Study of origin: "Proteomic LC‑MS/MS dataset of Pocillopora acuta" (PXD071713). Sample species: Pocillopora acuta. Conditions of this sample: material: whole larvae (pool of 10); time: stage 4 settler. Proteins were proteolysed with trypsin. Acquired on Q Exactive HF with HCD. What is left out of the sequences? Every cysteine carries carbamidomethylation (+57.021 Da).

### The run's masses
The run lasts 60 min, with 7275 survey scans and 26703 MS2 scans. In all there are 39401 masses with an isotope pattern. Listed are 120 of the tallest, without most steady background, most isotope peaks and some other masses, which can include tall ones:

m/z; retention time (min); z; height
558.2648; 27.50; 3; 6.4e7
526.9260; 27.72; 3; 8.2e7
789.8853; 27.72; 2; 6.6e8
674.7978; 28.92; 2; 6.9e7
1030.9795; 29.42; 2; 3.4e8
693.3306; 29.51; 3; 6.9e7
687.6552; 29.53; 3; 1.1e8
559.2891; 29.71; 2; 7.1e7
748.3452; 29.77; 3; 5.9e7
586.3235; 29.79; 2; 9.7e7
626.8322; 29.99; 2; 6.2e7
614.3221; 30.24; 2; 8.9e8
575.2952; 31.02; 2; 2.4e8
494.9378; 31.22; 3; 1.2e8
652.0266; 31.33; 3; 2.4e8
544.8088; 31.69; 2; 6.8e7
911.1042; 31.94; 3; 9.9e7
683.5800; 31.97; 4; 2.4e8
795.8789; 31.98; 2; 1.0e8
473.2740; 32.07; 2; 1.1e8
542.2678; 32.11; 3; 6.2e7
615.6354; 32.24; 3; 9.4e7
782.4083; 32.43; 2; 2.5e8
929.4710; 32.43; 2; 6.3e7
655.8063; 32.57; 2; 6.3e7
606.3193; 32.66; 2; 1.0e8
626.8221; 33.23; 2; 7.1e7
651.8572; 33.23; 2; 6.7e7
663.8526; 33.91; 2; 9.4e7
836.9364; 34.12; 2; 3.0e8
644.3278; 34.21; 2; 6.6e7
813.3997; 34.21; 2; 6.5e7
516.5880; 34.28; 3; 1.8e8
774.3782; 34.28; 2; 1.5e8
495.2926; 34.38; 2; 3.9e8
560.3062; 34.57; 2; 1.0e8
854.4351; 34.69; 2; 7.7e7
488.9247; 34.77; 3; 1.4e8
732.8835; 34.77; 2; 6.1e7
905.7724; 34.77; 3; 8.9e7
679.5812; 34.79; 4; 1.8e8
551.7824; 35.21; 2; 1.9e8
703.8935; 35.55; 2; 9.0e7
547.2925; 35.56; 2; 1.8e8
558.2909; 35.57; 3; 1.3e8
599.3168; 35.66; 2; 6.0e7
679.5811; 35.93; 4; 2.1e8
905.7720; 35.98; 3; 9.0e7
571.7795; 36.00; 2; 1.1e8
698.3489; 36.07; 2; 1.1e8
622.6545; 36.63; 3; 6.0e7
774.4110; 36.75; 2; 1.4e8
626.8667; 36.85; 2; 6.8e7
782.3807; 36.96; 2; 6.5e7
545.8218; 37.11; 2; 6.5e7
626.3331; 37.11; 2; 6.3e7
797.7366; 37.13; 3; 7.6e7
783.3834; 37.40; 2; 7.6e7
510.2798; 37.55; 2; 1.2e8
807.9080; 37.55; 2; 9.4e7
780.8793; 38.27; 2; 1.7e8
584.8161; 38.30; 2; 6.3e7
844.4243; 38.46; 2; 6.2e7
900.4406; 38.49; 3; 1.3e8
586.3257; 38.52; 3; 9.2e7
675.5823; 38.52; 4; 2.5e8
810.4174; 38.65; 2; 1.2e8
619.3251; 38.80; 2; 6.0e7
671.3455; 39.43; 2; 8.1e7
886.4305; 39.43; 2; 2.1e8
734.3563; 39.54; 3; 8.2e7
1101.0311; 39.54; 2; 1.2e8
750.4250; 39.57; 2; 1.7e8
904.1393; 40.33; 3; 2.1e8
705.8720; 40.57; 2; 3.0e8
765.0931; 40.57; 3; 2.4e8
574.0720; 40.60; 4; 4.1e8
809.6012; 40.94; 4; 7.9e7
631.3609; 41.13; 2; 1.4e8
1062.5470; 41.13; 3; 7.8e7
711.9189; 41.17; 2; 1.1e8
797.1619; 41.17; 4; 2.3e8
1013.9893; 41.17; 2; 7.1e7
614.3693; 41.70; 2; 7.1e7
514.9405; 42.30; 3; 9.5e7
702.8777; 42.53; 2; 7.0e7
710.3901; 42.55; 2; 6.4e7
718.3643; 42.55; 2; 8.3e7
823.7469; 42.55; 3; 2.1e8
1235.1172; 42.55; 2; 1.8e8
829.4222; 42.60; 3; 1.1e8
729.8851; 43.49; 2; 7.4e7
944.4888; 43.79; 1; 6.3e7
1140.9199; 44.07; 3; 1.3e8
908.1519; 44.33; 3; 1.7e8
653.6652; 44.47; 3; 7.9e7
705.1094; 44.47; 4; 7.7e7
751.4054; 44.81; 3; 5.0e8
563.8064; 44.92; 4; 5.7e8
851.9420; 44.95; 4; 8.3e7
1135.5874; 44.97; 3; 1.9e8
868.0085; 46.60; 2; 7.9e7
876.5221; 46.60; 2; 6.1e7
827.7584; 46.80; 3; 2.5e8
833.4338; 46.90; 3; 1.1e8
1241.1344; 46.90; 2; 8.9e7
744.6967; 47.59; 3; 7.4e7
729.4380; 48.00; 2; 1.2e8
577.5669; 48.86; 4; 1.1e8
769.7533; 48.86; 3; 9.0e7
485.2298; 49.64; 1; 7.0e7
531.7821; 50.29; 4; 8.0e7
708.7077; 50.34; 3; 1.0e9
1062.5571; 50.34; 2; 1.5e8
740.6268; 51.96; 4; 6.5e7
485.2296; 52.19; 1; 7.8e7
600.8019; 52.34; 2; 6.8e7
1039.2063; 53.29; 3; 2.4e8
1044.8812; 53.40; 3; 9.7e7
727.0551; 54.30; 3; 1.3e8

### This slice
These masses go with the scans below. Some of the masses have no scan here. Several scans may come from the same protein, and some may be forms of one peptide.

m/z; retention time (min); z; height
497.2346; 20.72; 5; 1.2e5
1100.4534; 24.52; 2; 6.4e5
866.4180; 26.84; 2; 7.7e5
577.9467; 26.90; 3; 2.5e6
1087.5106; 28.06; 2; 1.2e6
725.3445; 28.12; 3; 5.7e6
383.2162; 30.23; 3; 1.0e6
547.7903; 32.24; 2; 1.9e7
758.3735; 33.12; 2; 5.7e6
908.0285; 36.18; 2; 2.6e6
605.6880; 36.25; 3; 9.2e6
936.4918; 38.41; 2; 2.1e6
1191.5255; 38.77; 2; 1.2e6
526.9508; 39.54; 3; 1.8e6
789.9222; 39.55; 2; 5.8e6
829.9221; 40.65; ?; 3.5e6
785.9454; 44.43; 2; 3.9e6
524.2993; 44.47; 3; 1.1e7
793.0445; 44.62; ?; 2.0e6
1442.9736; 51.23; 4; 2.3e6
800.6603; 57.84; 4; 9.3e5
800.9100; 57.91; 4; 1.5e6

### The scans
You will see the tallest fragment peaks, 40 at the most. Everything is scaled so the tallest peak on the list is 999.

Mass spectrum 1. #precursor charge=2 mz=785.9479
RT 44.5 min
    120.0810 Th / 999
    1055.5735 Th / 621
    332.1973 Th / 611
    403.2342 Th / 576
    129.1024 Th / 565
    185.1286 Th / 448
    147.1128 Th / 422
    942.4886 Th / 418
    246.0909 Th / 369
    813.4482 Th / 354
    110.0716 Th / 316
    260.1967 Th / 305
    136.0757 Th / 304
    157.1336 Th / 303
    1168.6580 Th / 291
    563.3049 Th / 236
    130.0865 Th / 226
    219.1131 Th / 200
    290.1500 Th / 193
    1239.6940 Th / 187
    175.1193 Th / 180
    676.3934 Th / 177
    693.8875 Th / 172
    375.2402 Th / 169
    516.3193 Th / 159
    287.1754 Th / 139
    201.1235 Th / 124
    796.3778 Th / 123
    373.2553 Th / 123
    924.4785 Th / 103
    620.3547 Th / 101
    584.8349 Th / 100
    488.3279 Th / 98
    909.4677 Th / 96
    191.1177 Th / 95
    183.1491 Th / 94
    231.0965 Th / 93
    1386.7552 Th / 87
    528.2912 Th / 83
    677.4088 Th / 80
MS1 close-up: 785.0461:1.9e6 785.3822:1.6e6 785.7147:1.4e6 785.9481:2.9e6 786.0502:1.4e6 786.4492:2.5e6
Sequence: LAFAIIEHLSSELK [very strong, 99%]
Explained peaks: 110.0716 = immonium H, 120.0810 = immonium F, 129.1024 = y1-H2O, 130.0865 = y1-NH3, 147.1128 = y1, 157.1336 = a2, 185.1286 = b2, 191.1177 = AF-CO internal, 201.1235 = LS internal, 219.1131 = AF internal, 260.1967 = y2, 290.1500 = AFA internal, 332.1973 = b3, 375.2402 = a4, 403.2342 = b4, 516.3193 = b5, 528.2912 = y9(2+), 563.3049 = y5, 584.8349 = y10(2+), 620.3547 = y11(2+), 676.3934 = y6, 693.8875 = y12(2+), 813.4482 = y7, 924.4785 = y8-H2O, 942.4886 = y8, 1055.5735 = y9, 1168.6580 = y10, 1239.6940 = y11, 1386.7552 = y12

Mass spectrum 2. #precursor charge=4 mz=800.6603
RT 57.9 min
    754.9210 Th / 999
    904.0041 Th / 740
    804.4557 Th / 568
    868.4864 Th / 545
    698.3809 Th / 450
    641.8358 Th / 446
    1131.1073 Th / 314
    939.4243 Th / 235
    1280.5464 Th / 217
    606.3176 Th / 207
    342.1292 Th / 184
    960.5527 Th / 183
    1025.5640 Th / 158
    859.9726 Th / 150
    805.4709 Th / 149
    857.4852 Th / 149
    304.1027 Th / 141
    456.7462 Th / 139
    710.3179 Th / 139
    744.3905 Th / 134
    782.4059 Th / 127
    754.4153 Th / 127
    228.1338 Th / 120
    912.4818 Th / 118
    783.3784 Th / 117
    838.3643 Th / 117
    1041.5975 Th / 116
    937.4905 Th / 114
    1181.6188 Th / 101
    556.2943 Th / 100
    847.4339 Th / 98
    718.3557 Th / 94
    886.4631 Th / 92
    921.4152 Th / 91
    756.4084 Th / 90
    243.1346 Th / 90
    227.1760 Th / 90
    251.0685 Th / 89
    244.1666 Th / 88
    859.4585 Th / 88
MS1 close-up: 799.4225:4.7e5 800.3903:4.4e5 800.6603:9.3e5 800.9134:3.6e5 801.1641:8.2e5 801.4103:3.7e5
Sequence: GAFSTM[+15.9949]VQTPDEIAQVILAALDAERPHFR [strong, 90%]
Explained peaks: 227.1760 = IL internal, 228.1338 = VQ internal, 243.1346 = EI internal, 342.1292 = PDE internal, 456.7462 = y7(2+), 556.2943 = y4, 606.3176 = y10(2+), 641.8358 = y11(2+), 698.3809 = y12(2+), 710.3179 = b7, 754.4153 = y20(3+), 754.9210 = y13(2+), 804.4557 = y14(2+), 859.9726 = y15-NH3(2+), 868.4864 = y15(2+), 904.0041 = y16(2+), 912.4818 = y7, 921.4152 = b9-H2O, 939.4243 = b9, 960.5527 = y17(2+), 1131.1073 = y20(2+), 1181.6188 = y21(2+), 1280.5464 = b12

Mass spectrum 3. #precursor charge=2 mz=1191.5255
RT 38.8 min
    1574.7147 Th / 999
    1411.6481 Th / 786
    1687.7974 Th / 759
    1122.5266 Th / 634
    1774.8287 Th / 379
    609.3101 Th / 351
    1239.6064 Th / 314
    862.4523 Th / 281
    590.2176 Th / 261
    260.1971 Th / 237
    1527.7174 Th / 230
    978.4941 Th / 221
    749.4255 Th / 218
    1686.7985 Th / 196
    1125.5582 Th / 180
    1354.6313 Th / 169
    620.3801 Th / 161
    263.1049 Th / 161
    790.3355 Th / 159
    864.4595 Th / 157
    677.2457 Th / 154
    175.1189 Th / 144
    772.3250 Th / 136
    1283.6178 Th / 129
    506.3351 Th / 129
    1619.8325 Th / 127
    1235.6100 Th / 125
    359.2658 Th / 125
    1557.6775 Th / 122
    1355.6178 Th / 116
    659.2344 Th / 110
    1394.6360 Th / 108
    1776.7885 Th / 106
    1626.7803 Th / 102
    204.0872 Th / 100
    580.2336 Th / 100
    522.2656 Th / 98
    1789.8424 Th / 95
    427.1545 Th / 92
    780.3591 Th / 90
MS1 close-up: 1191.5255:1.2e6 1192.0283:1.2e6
Sequence: GDGTGGYSIYGDNFNDENFVLK [very strong, 99%]
Explained peaks: 260.1971 = y2, 359.2658 = y3, 427.1545 = b6-H2O, 506.3351 = y4, 590.2176 = b7-H2O, 620.3801 = y5, 677.2457 = b8-H2O, 749.4255 = y6, 790.3355 = b9-H2O, 978.4941 = y8, 1125.5582 = y9, 1239.6064 = y10, 1354.6313 = y11, 1394.6360 = y12-NH3, 1411.6481 = y12, 1557.6775 = y13-NH3, 1574.7147 = y13, 1687.7974 = y14, 1774.8287 = y15

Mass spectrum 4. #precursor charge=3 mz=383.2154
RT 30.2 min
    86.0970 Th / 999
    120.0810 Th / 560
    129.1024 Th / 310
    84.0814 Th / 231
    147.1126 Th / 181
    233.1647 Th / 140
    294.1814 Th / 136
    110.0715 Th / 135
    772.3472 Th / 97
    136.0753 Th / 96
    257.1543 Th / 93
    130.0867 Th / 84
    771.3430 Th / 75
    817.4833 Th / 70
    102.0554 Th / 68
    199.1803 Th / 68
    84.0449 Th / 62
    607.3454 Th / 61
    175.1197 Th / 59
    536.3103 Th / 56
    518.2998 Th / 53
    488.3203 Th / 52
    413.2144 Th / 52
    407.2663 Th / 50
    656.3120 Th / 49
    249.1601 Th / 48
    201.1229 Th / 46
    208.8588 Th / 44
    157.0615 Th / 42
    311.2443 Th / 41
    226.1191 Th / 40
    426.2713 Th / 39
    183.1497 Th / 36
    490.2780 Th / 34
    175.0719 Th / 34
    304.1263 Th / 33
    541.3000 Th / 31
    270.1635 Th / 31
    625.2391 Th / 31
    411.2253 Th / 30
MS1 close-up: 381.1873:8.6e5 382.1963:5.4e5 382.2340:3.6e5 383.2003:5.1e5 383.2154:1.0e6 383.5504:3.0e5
Sequence: SDKPLAEIFK [very strong, 99%]
Explained peaks: 84.0449 = immonium E-H2O, 84.0814 = immonium K-NH3, 86.0970 = immonium L/I, 102.0554 = immonium E, 120.0810 = immonium F, 129.1024 = y1-H2O, 130.0867 = y1-NH3, 147.1126 = y1, 175.0719 = a2, 294.1814 = y2, 407.2663 = y3, 411.2253 = PLAE internal, 518.2998 = y4-H2O, 536.3103 = y4, 541.3000 = b5, 607.3454 = y5, 817.4833 = y7

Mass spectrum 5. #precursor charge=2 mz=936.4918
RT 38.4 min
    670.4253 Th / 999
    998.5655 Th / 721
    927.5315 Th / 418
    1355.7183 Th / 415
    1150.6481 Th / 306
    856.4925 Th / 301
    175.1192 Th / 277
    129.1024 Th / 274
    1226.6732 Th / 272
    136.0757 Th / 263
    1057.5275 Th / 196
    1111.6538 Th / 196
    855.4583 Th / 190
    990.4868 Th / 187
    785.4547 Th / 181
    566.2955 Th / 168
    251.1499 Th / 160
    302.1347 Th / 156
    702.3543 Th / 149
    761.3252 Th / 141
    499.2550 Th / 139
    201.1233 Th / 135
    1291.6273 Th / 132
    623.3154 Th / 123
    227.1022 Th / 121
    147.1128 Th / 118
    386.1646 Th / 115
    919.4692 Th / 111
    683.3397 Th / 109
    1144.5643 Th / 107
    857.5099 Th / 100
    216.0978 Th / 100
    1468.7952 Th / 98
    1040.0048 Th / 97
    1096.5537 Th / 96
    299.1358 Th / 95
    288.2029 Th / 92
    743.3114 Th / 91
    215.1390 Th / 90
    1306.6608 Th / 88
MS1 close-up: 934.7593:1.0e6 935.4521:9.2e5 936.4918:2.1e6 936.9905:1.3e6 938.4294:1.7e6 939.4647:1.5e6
Sequence: KPLCNEKVEKELPCK [weak, 40%]
Explained peaks: 129.1024 = y1-H2O, 147.1128 = y1, 1226.6732 = b10, 1355.7183 = b11, 1468.7952 = b12

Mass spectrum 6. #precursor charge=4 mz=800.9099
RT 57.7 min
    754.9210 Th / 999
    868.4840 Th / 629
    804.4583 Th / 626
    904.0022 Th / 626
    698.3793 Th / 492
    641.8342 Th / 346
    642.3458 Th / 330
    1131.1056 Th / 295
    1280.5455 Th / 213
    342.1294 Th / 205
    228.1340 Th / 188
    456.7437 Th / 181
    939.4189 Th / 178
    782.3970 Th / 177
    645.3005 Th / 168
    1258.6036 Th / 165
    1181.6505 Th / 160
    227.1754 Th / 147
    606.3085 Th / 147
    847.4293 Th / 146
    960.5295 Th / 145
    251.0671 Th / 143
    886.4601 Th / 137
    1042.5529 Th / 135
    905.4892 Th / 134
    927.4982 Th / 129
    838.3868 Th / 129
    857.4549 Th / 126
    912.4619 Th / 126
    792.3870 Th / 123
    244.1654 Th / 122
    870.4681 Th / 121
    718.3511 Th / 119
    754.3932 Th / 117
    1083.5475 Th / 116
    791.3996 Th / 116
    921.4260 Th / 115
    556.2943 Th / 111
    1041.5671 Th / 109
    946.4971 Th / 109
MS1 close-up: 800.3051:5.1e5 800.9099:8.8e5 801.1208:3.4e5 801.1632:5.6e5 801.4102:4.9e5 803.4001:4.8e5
Sequence: GAFSTM[+15.9949]VQTPDEIAQVILAALDAERPHFR selected as M+1 [strong, 90%]
Explained peaks: 227.1754 = IL internal, 228.1340 = VQ internal, 342.1294 = PDE internal, 456.7437 = y7(2+), 556.2943 = y4, 606.3085 = y10(2+), 641.8342 = y11(2+), 698.3793 = y12(2+), 754.3932 = y20(3+), 754.9210 = y13(2+), 804.4583 = y14(2+), 838.3868 = b8, 868.4840 = y15(2+), 904.0022 = y16(2+), 912.4619 = y7, 921.4260 = b9-H2O, 939.4189 = b9, 946.4971 = y25(3+), 960.5295 = y17(2+), 1131.1056 = y20(2+), 1181.6505 = y21(2+), 1280.5455 = b12

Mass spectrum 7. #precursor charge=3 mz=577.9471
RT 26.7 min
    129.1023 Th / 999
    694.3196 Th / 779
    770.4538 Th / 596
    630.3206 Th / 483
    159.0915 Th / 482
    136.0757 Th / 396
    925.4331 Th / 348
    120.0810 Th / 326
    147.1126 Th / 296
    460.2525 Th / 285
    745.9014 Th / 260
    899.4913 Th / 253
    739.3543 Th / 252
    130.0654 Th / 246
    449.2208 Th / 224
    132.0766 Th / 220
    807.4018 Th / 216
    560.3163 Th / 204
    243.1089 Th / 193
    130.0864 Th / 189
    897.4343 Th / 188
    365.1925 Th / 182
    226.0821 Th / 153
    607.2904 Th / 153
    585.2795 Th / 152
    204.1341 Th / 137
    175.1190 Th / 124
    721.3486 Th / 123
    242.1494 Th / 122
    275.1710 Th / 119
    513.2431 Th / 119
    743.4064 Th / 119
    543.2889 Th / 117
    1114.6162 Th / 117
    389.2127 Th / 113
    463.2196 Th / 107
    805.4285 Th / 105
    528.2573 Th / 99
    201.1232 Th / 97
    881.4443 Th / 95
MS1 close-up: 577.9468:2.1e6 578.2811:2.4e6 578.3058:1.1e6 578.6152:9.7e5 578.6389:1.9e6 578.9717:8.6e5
Sequence: LNHYGPGWLSM[+15.9949]ANAGK [very strong, 99%]
Explained peaks: 129.1023 = y1-H2O, 130.0864 = y1-NH3, 136.0757 = immonium Y, 147.1126 = y1, 159.0915 = immonium W, 201.1232 = LS internal, 204.1341 = y2, 275.1710 = y3, 365.1925 = b3, 389.2127 = y4, 460.2525 = y5, 463.2196 = b8(2+), 528.2573 = b4, 543.2889 = y6-CH4SO, 585.2795 = b5, 607.2904 = y6, 630.3206 = y7-CH4SO, 694.3196 = y7, 721.3486 = b7-H2O, 739.3543 = b7, 743.4064 = y8-CH4SO, 807.4018 = y8, 897.4343 = a8, 925.4331 = b8
Probable second peptide in the scan: NQGATFSKEPLNLTGR, charge 3, m/z 578.30; its peaks: 175.1190 = y1, 243.1089 = b2, 560.3163 = y5, 770.4538 = y7, 899.4913 = y8, 1114.6162 = y10

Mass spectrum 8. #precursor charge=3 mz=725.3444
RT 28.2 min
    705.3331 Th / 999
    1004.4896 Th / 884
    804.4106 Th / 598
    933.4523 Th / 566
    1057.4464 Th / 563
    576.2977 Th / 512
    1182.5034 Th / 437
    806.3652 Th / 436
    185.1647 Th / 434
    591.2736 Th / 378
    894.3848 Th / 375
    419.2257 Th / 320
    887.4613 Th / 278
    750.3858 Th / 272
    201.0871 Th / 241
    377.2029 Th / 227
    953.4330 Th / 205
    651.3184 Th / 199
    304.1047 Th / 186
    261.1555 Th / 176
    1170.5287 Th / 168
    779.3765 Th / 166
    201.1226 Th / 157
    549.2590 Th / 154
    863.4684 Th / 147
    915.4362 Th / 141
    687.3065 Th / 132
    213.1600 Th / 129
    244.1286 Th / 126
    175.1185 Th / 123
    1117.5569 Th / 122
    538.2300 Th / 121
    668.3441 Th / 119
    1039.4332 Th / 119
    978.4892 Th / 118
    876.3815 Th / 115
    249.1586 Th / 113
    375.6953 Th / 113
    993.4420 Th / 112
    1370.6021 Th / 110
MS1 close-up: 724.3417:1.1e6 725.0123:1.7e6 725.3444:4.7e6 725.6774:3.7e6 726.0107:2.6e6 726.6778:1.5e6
Sequence: VIKDFM[+15.9949]IQGGDFTNGDGTGGK selected as M+1 [strong, 85%]
Explained peaks: 185.1647 = a2, 213.1600 = b2, 244.1286 = y3-NH3, 261.1555 = y3, 375.6953 = b6(2+), 419.2257 = y5, 538.2300 = KDFM[+15.9949] internal, 591.2736 = y7, 687.3065 = y8-H2O, 750.3858 = b6, 806.3652 = y9, 863.4684 = b7, 953.4330 = y10, 1182.5034 = y13

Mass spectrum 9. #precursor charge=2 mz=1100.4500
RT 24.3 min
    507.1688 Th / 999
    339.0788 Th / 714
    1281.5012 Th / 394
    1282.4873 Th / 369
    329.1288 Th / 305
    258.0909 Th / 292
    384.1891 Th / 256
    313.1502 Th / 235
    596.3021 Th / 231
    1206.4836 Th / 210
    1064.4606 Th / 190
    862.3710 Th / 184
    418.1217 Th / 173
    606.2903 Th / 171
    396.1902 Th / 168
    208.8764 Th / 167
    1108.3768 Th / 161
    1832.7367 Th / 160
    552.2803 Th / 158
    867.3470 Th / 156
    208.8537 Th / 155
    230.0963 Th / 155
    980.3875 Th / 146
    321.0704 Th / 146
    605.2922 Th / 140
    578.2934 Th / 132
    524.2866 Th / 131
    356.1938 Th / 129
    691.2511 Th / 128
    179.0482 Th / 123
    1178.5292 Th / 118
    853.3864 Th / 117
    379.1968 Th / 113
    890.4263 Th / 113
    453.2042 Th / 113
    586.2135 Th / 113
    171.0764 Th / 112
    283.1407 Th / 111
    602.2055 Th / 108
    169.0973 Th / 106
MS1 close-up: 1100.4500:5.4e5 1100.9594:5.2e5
Sequence: no peptide assigned

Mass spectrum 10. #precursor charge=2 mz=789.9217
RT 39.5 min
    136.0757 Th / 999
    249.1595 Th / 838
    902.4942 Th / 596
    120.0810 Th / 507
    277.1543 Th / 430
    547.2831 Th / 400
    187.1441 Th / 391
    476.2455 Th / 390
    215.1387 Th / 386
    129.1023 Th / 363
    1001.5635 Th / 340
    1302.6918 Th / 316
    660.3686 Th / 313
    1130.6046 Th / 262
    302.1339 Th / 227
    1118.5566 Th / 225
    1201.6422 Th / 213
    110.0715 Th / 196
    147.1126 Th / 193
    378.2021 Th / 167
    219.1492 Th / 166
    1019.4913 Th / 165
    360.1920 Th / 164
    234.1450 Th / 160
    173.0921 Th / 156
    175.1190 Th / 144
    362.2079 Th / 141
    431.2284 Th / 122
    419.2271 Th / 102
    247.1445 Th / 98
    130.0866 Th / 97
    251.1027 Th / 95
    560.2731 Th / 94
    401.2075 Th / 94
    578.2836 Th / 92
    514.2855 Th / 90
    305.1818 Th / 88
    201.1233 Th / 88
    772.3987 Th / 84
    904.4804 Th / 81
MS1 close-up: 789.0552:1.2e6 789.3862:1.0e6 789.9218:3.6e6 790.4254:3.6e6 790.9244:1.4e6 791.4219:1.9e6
Sequence: TIFVVDDDATLELK [strong, 90%]
Explained peaks: 120.0810 = immonium F, 129.1023 = y1-H2O, 130.0866 = y1-NH3, 147.1126 = y1, 187.1441 = a2, 215.1387 = b2, 362.2079 = b3, 1019.4913 = y9, 1118.5566 = y10

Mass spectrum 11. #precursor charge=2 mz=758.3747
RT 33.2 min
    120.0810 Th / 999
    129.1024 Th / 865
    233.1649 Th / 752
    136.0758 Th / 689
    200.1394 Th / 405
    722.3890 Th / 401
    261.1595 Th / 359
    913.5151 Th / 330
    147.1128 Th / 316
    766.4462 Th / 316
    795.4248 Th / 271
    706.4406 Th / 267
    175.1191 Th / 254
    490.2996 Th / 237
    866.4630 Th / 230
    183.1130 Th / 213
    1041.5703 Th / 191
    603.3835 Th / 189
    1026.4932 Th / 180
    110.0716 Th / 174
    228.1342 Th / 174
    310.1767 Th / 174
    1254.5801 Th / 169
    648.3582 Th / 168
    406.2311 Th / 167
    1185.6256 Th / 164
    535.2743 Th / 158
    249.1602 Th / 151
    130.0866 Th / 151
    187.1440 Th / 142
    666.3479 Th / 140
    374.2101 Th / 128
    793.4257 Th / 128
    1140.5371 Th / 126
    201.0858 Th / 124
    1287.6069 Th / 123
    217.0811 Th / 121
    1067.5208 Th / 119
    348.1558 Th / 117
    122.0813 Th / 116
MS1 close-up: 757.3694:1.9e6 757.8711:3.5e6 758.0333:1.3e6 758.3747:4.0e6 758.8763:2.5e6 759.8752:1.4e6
Sequence: DTNGSQFYITTIR [very strong, 99%]
Explained peaks: 120.0810 = immonium F, 136.0758 = immonium Y, 175.1191 = y1, 217.0811 = b2, 490.2996 = y4, 603.3835 = y5, 766.4462 = y6, 913.5151 = y7, 1041.5703 = y8, 1185.6256 = y10
Probable second peptide in the scan: LFNNCAFLETSAK, charge 2, m/z 757.87; its peaks: 147.1128 = y1, 261.1595 = b2, 406.2311 = y4, 535.2743 = y5, 648.3582 = y6, 795.4248 = y7, 866.4630 = y8, 1026.4932 = y9, 1140.5371 = y10, 1254.5801 = y11

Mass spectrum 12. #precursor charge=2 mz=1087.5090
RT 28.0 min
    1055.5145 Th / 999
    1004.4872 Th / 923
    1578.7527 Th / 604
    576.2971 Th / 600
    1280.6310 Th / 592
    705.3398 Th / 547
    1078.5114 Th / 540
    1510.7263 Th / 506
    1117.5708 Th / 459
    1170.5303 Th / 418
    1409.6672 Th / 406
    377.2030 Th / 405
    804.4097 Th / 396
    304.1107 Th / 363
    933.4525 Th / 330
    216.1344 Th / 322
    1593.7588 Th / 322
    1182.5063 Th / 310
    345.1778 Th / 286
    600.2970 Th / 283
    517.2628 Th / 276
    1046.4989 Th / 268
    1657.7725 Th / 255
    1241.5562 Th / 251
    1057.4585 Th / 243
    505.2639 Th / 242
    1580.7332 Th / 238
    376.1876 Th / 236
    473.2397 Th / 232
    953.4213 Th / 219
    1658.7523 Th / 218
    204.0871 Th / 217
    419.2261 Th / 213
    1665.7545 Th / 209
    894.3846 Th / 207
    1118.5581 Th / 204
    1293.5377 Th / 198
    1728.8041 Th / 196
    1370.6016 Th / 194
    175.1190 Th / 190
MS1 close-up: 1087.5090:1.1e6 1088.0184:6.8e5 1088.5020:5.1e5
Sequence: VIKDFM[+15.9949]IQGGDFTNGDGTGGK selected as M+1 [weak, 45%]; VIKDFM[+15.9949]IQ[+0.9840]GGDFTNGDGTGGK [very weak, 15%]
The 1 Da shift has two readings: isotope or deamidation.
Explained peaks, taking the likeliest candidate: 345.1778 = y4-NH3, 419.2261 = y5, 953.4213 = y10, 1078.5114 = prec-NH3(2+), 1182.5063 = y13, 1293.5377 = y14-NH3

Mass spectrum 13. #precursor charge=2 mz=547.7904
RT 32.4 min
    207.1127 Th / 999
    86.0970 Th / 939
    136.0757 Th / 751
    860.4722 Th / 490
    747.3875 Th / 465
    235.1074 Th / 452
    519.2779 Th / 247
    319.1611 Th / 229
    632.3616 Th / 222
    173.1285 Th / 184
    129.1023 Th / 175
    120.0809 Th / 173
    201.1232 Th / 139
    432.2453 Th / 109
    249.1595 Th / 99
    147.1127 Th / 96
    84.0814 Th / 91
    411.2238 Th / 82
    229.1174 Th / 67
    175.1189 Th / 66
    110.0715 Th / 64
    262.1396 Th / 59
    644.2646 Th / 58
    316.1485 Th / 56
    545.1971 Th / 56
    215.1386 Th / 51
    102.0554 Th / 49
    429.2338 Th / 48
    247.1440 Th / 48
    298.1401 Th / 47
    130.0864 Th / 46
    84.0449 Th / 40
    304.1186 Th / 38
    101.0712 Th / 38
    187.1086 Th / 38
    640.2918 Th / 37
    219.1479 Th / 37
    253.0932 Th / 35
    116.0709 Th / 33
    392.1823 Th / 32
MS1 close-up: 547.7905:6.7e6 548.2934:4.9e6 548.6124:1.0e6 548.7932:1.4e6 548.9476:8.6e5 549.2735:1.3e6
Sequence: AYLDISIGDK [very strong, 99%]
Explained peaks: 84.0814 = immonium K-NH3, 86.0970 = immonium L/I, 129.1023 = y1-H2O, 130.0864 = y1-NH3, 136.0757 = immonium Y, 147.1127 = y1, 173.1285 = IS-CO internal, 201.1232 = IS internal, 207.1127 = a2, 229.1174 = LD internal, 235.1074 = b2, 262.1396 = y2, 298.1401 = DIS-H2O internal, 316.1485 = DIS internal, 319.1611 = y3, 392.1823 = YLD internal, 429.2338 = LDIS internal, 432.2453 = y4, 519.2779 = y5, 632.3616 = y6, 747.3875 = y7, 860.4722 = y8

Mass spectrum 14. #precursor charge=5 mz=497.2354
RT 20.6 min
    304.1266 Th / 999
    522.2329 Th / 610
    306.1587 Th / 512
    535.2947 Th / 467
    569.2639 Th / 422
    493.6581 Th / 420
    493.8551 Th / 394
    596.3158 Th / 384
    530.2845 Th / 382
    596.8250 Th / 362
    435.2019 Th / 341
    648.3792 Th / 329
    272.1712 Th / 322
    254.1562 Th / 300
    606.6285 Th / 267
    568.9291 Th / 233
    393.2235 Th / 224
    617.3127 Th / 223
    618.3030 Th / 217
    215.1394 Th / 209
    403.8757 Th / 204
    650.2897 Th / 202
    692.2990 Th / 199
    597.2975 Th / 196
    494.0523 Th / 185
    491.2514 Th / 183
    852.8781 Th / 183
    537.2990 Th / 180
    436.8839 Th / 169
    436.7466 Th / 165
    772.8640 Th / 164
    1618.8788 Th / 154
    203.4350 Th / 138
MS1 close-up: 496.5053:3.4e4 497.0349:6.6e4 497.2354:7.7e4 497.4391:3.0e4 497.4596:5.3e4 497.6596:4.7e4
Sequence: none found

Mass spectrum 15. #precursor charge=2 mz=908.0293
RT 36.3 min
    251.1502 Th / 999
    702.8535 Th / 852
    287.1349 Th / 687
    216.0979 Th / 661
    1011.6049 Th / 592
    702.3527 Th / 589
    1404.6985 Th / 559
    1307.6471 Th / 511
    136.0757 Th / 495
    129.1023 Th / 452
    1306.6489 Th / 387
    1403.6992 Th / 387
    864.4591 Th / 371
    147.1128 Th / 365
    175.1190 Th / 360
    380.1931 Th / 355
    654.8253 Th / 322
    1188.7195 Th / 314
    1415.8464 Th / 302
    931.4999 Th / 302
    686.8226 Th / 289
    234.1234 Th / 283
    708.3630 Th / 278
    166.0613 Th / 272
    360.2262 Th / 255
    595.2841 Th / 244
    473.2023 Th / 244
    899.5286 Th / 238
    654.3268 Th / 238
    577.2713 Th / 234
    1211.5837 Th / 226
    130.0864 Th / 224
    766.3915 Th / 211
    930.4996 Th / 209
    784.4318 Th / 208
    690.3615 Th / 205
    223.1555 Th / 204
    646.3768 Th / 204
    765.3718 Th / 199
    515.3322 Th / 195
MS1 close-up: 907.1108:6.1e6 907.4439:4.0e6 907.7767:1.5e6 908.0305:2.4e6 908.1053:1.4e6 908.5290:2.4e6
Sequence: SQALNLSIRPVYLGGVK [strong, 90%]
Explained peaks: 129.1023 = y1-H2O, 130.0864 = y1-NH3, 136.0757 = immonium Y, 147.1128 = y1, 216.0979 = b2, 287.1349 = b3, 360.2262 = y4, 899.5286 = prec-NH3(2+), 1188.7195 = y11, 1415.8464 = y13

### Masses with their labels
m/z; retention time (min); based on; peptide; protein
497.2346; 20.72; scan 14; unassigned; -
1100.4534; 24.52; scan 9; unassigned; -
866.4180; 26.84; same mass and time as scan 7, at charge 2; LNHYGPGWLSM[+15.9949]ANAGK; a variant or close relative of peptidylprolyl isomerase (A0A3M6TUJ7)
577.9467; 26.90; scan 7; LNHYGPGWLSM[+15.9949]ANAGK; a variant or close relative of peptidylprolyl isomerase (A0A3M6TUJ7)
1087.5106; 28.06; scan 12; VIKDFM[+15.9949]IQGGDFTNGDGTGGK selected as M+1 (only a guess); peptidylprolyl isomerase (A0A3M6TUJ7), if the peptide is right
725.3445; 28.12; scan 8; VIKDFM[+15.9949]IQGGDFTNGDGTGGK selected as M+1; peptidylprolyl isomerase (A0A3M6TUJ7)
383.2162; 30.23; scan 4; SDKPLAEIFK; SGTA homodimerisation domain-containing protein (A0A3M6UZX2)
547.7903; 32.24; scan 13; AYLDISIGDK; peptidylprolyl isomerase (A0A3M6TUJ7)
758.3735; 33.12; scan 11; DTNGSQFYITTIR; peptidylprolyl isomerase (A0A3M6TUJ7)
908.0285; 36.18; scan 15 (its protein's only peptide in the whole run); SQALNLSIRPVYLGGVK; WAP domain-containing protein (A0A3M6UT05) (rests on one peptide)
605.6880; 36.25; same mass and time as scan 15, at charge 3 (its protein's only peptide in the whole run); SQALNLSIRPVYLGGVK; WAP domain-containing protein (A0A3M6UT05) (rests on one peptide)
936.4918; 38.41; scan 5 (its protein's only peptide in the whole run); KPLCNEKVEKELPCK (only a guess); NF-X1-type domain-containing protein (A0A3M6UCD7), if the peptide is right (rests on one peptide)
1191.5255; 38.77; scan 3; GDGTGGYSIYGDNFNDENFVLK; peptidylprolyl isomerase (A0A3M6TUJ7)
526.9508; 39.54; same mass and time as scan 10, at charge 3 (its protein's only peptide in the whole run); TIFVVDDDATLELK; Glucosamine-6-phosphate isomerase (A0A3M6TJU7) (rests on one peptide)
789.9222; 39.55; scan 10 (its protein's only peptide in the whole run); TIFVVDDDATLELK; Glucosamine-6-phosphate isomerase (A0A3M6TJU7) (rests on one peptide)
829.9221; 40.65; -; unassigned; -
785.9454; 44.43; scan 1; LAFAIIEHLSSELK; SGTA homodimerisation domain-containing protein (A0A3M6UZX2)
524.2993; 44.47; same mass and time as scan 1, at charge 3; LAFAIIEHLSSELK; SGTA homodimerisation domain-containing protein (A0A3M6UZX2)
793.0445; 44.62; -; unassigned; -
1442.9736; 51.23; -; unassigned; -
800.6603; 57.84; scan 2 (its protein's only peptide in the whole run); GAFSTM[+15.9949]VQTPDEIAQVILAALDAERPHFR; Ketoreductase domain-containing protein (A0A3M6UKA4) (rests on one peptide)
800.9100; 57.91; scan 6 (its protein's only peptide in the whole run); GAFSTM[+15.9949]VQTPDEIAQVILAALDAERPHFR selected as M+1; Ketoreductase domain-containing protein (A0A3M6UKA4) (rests on one peptide)

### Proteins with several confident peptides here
- Scans 1 and 4: 2 peptides of SGTA homodimerisation domain-containing protein (pdam_00014482, A0A3M6UZX2, Pocillopora damicornis). These scans cover residues 43-56 and 94-103 of its 329 residues.
- Scans 3, 7, 8, 11 and 13: 5 peptides of peptidylprolyl isomerase (pdam_00014048, A0A3M6TUJ7, Pocillopora damicornis) or of its close relatives. Scan 12 may belong here too.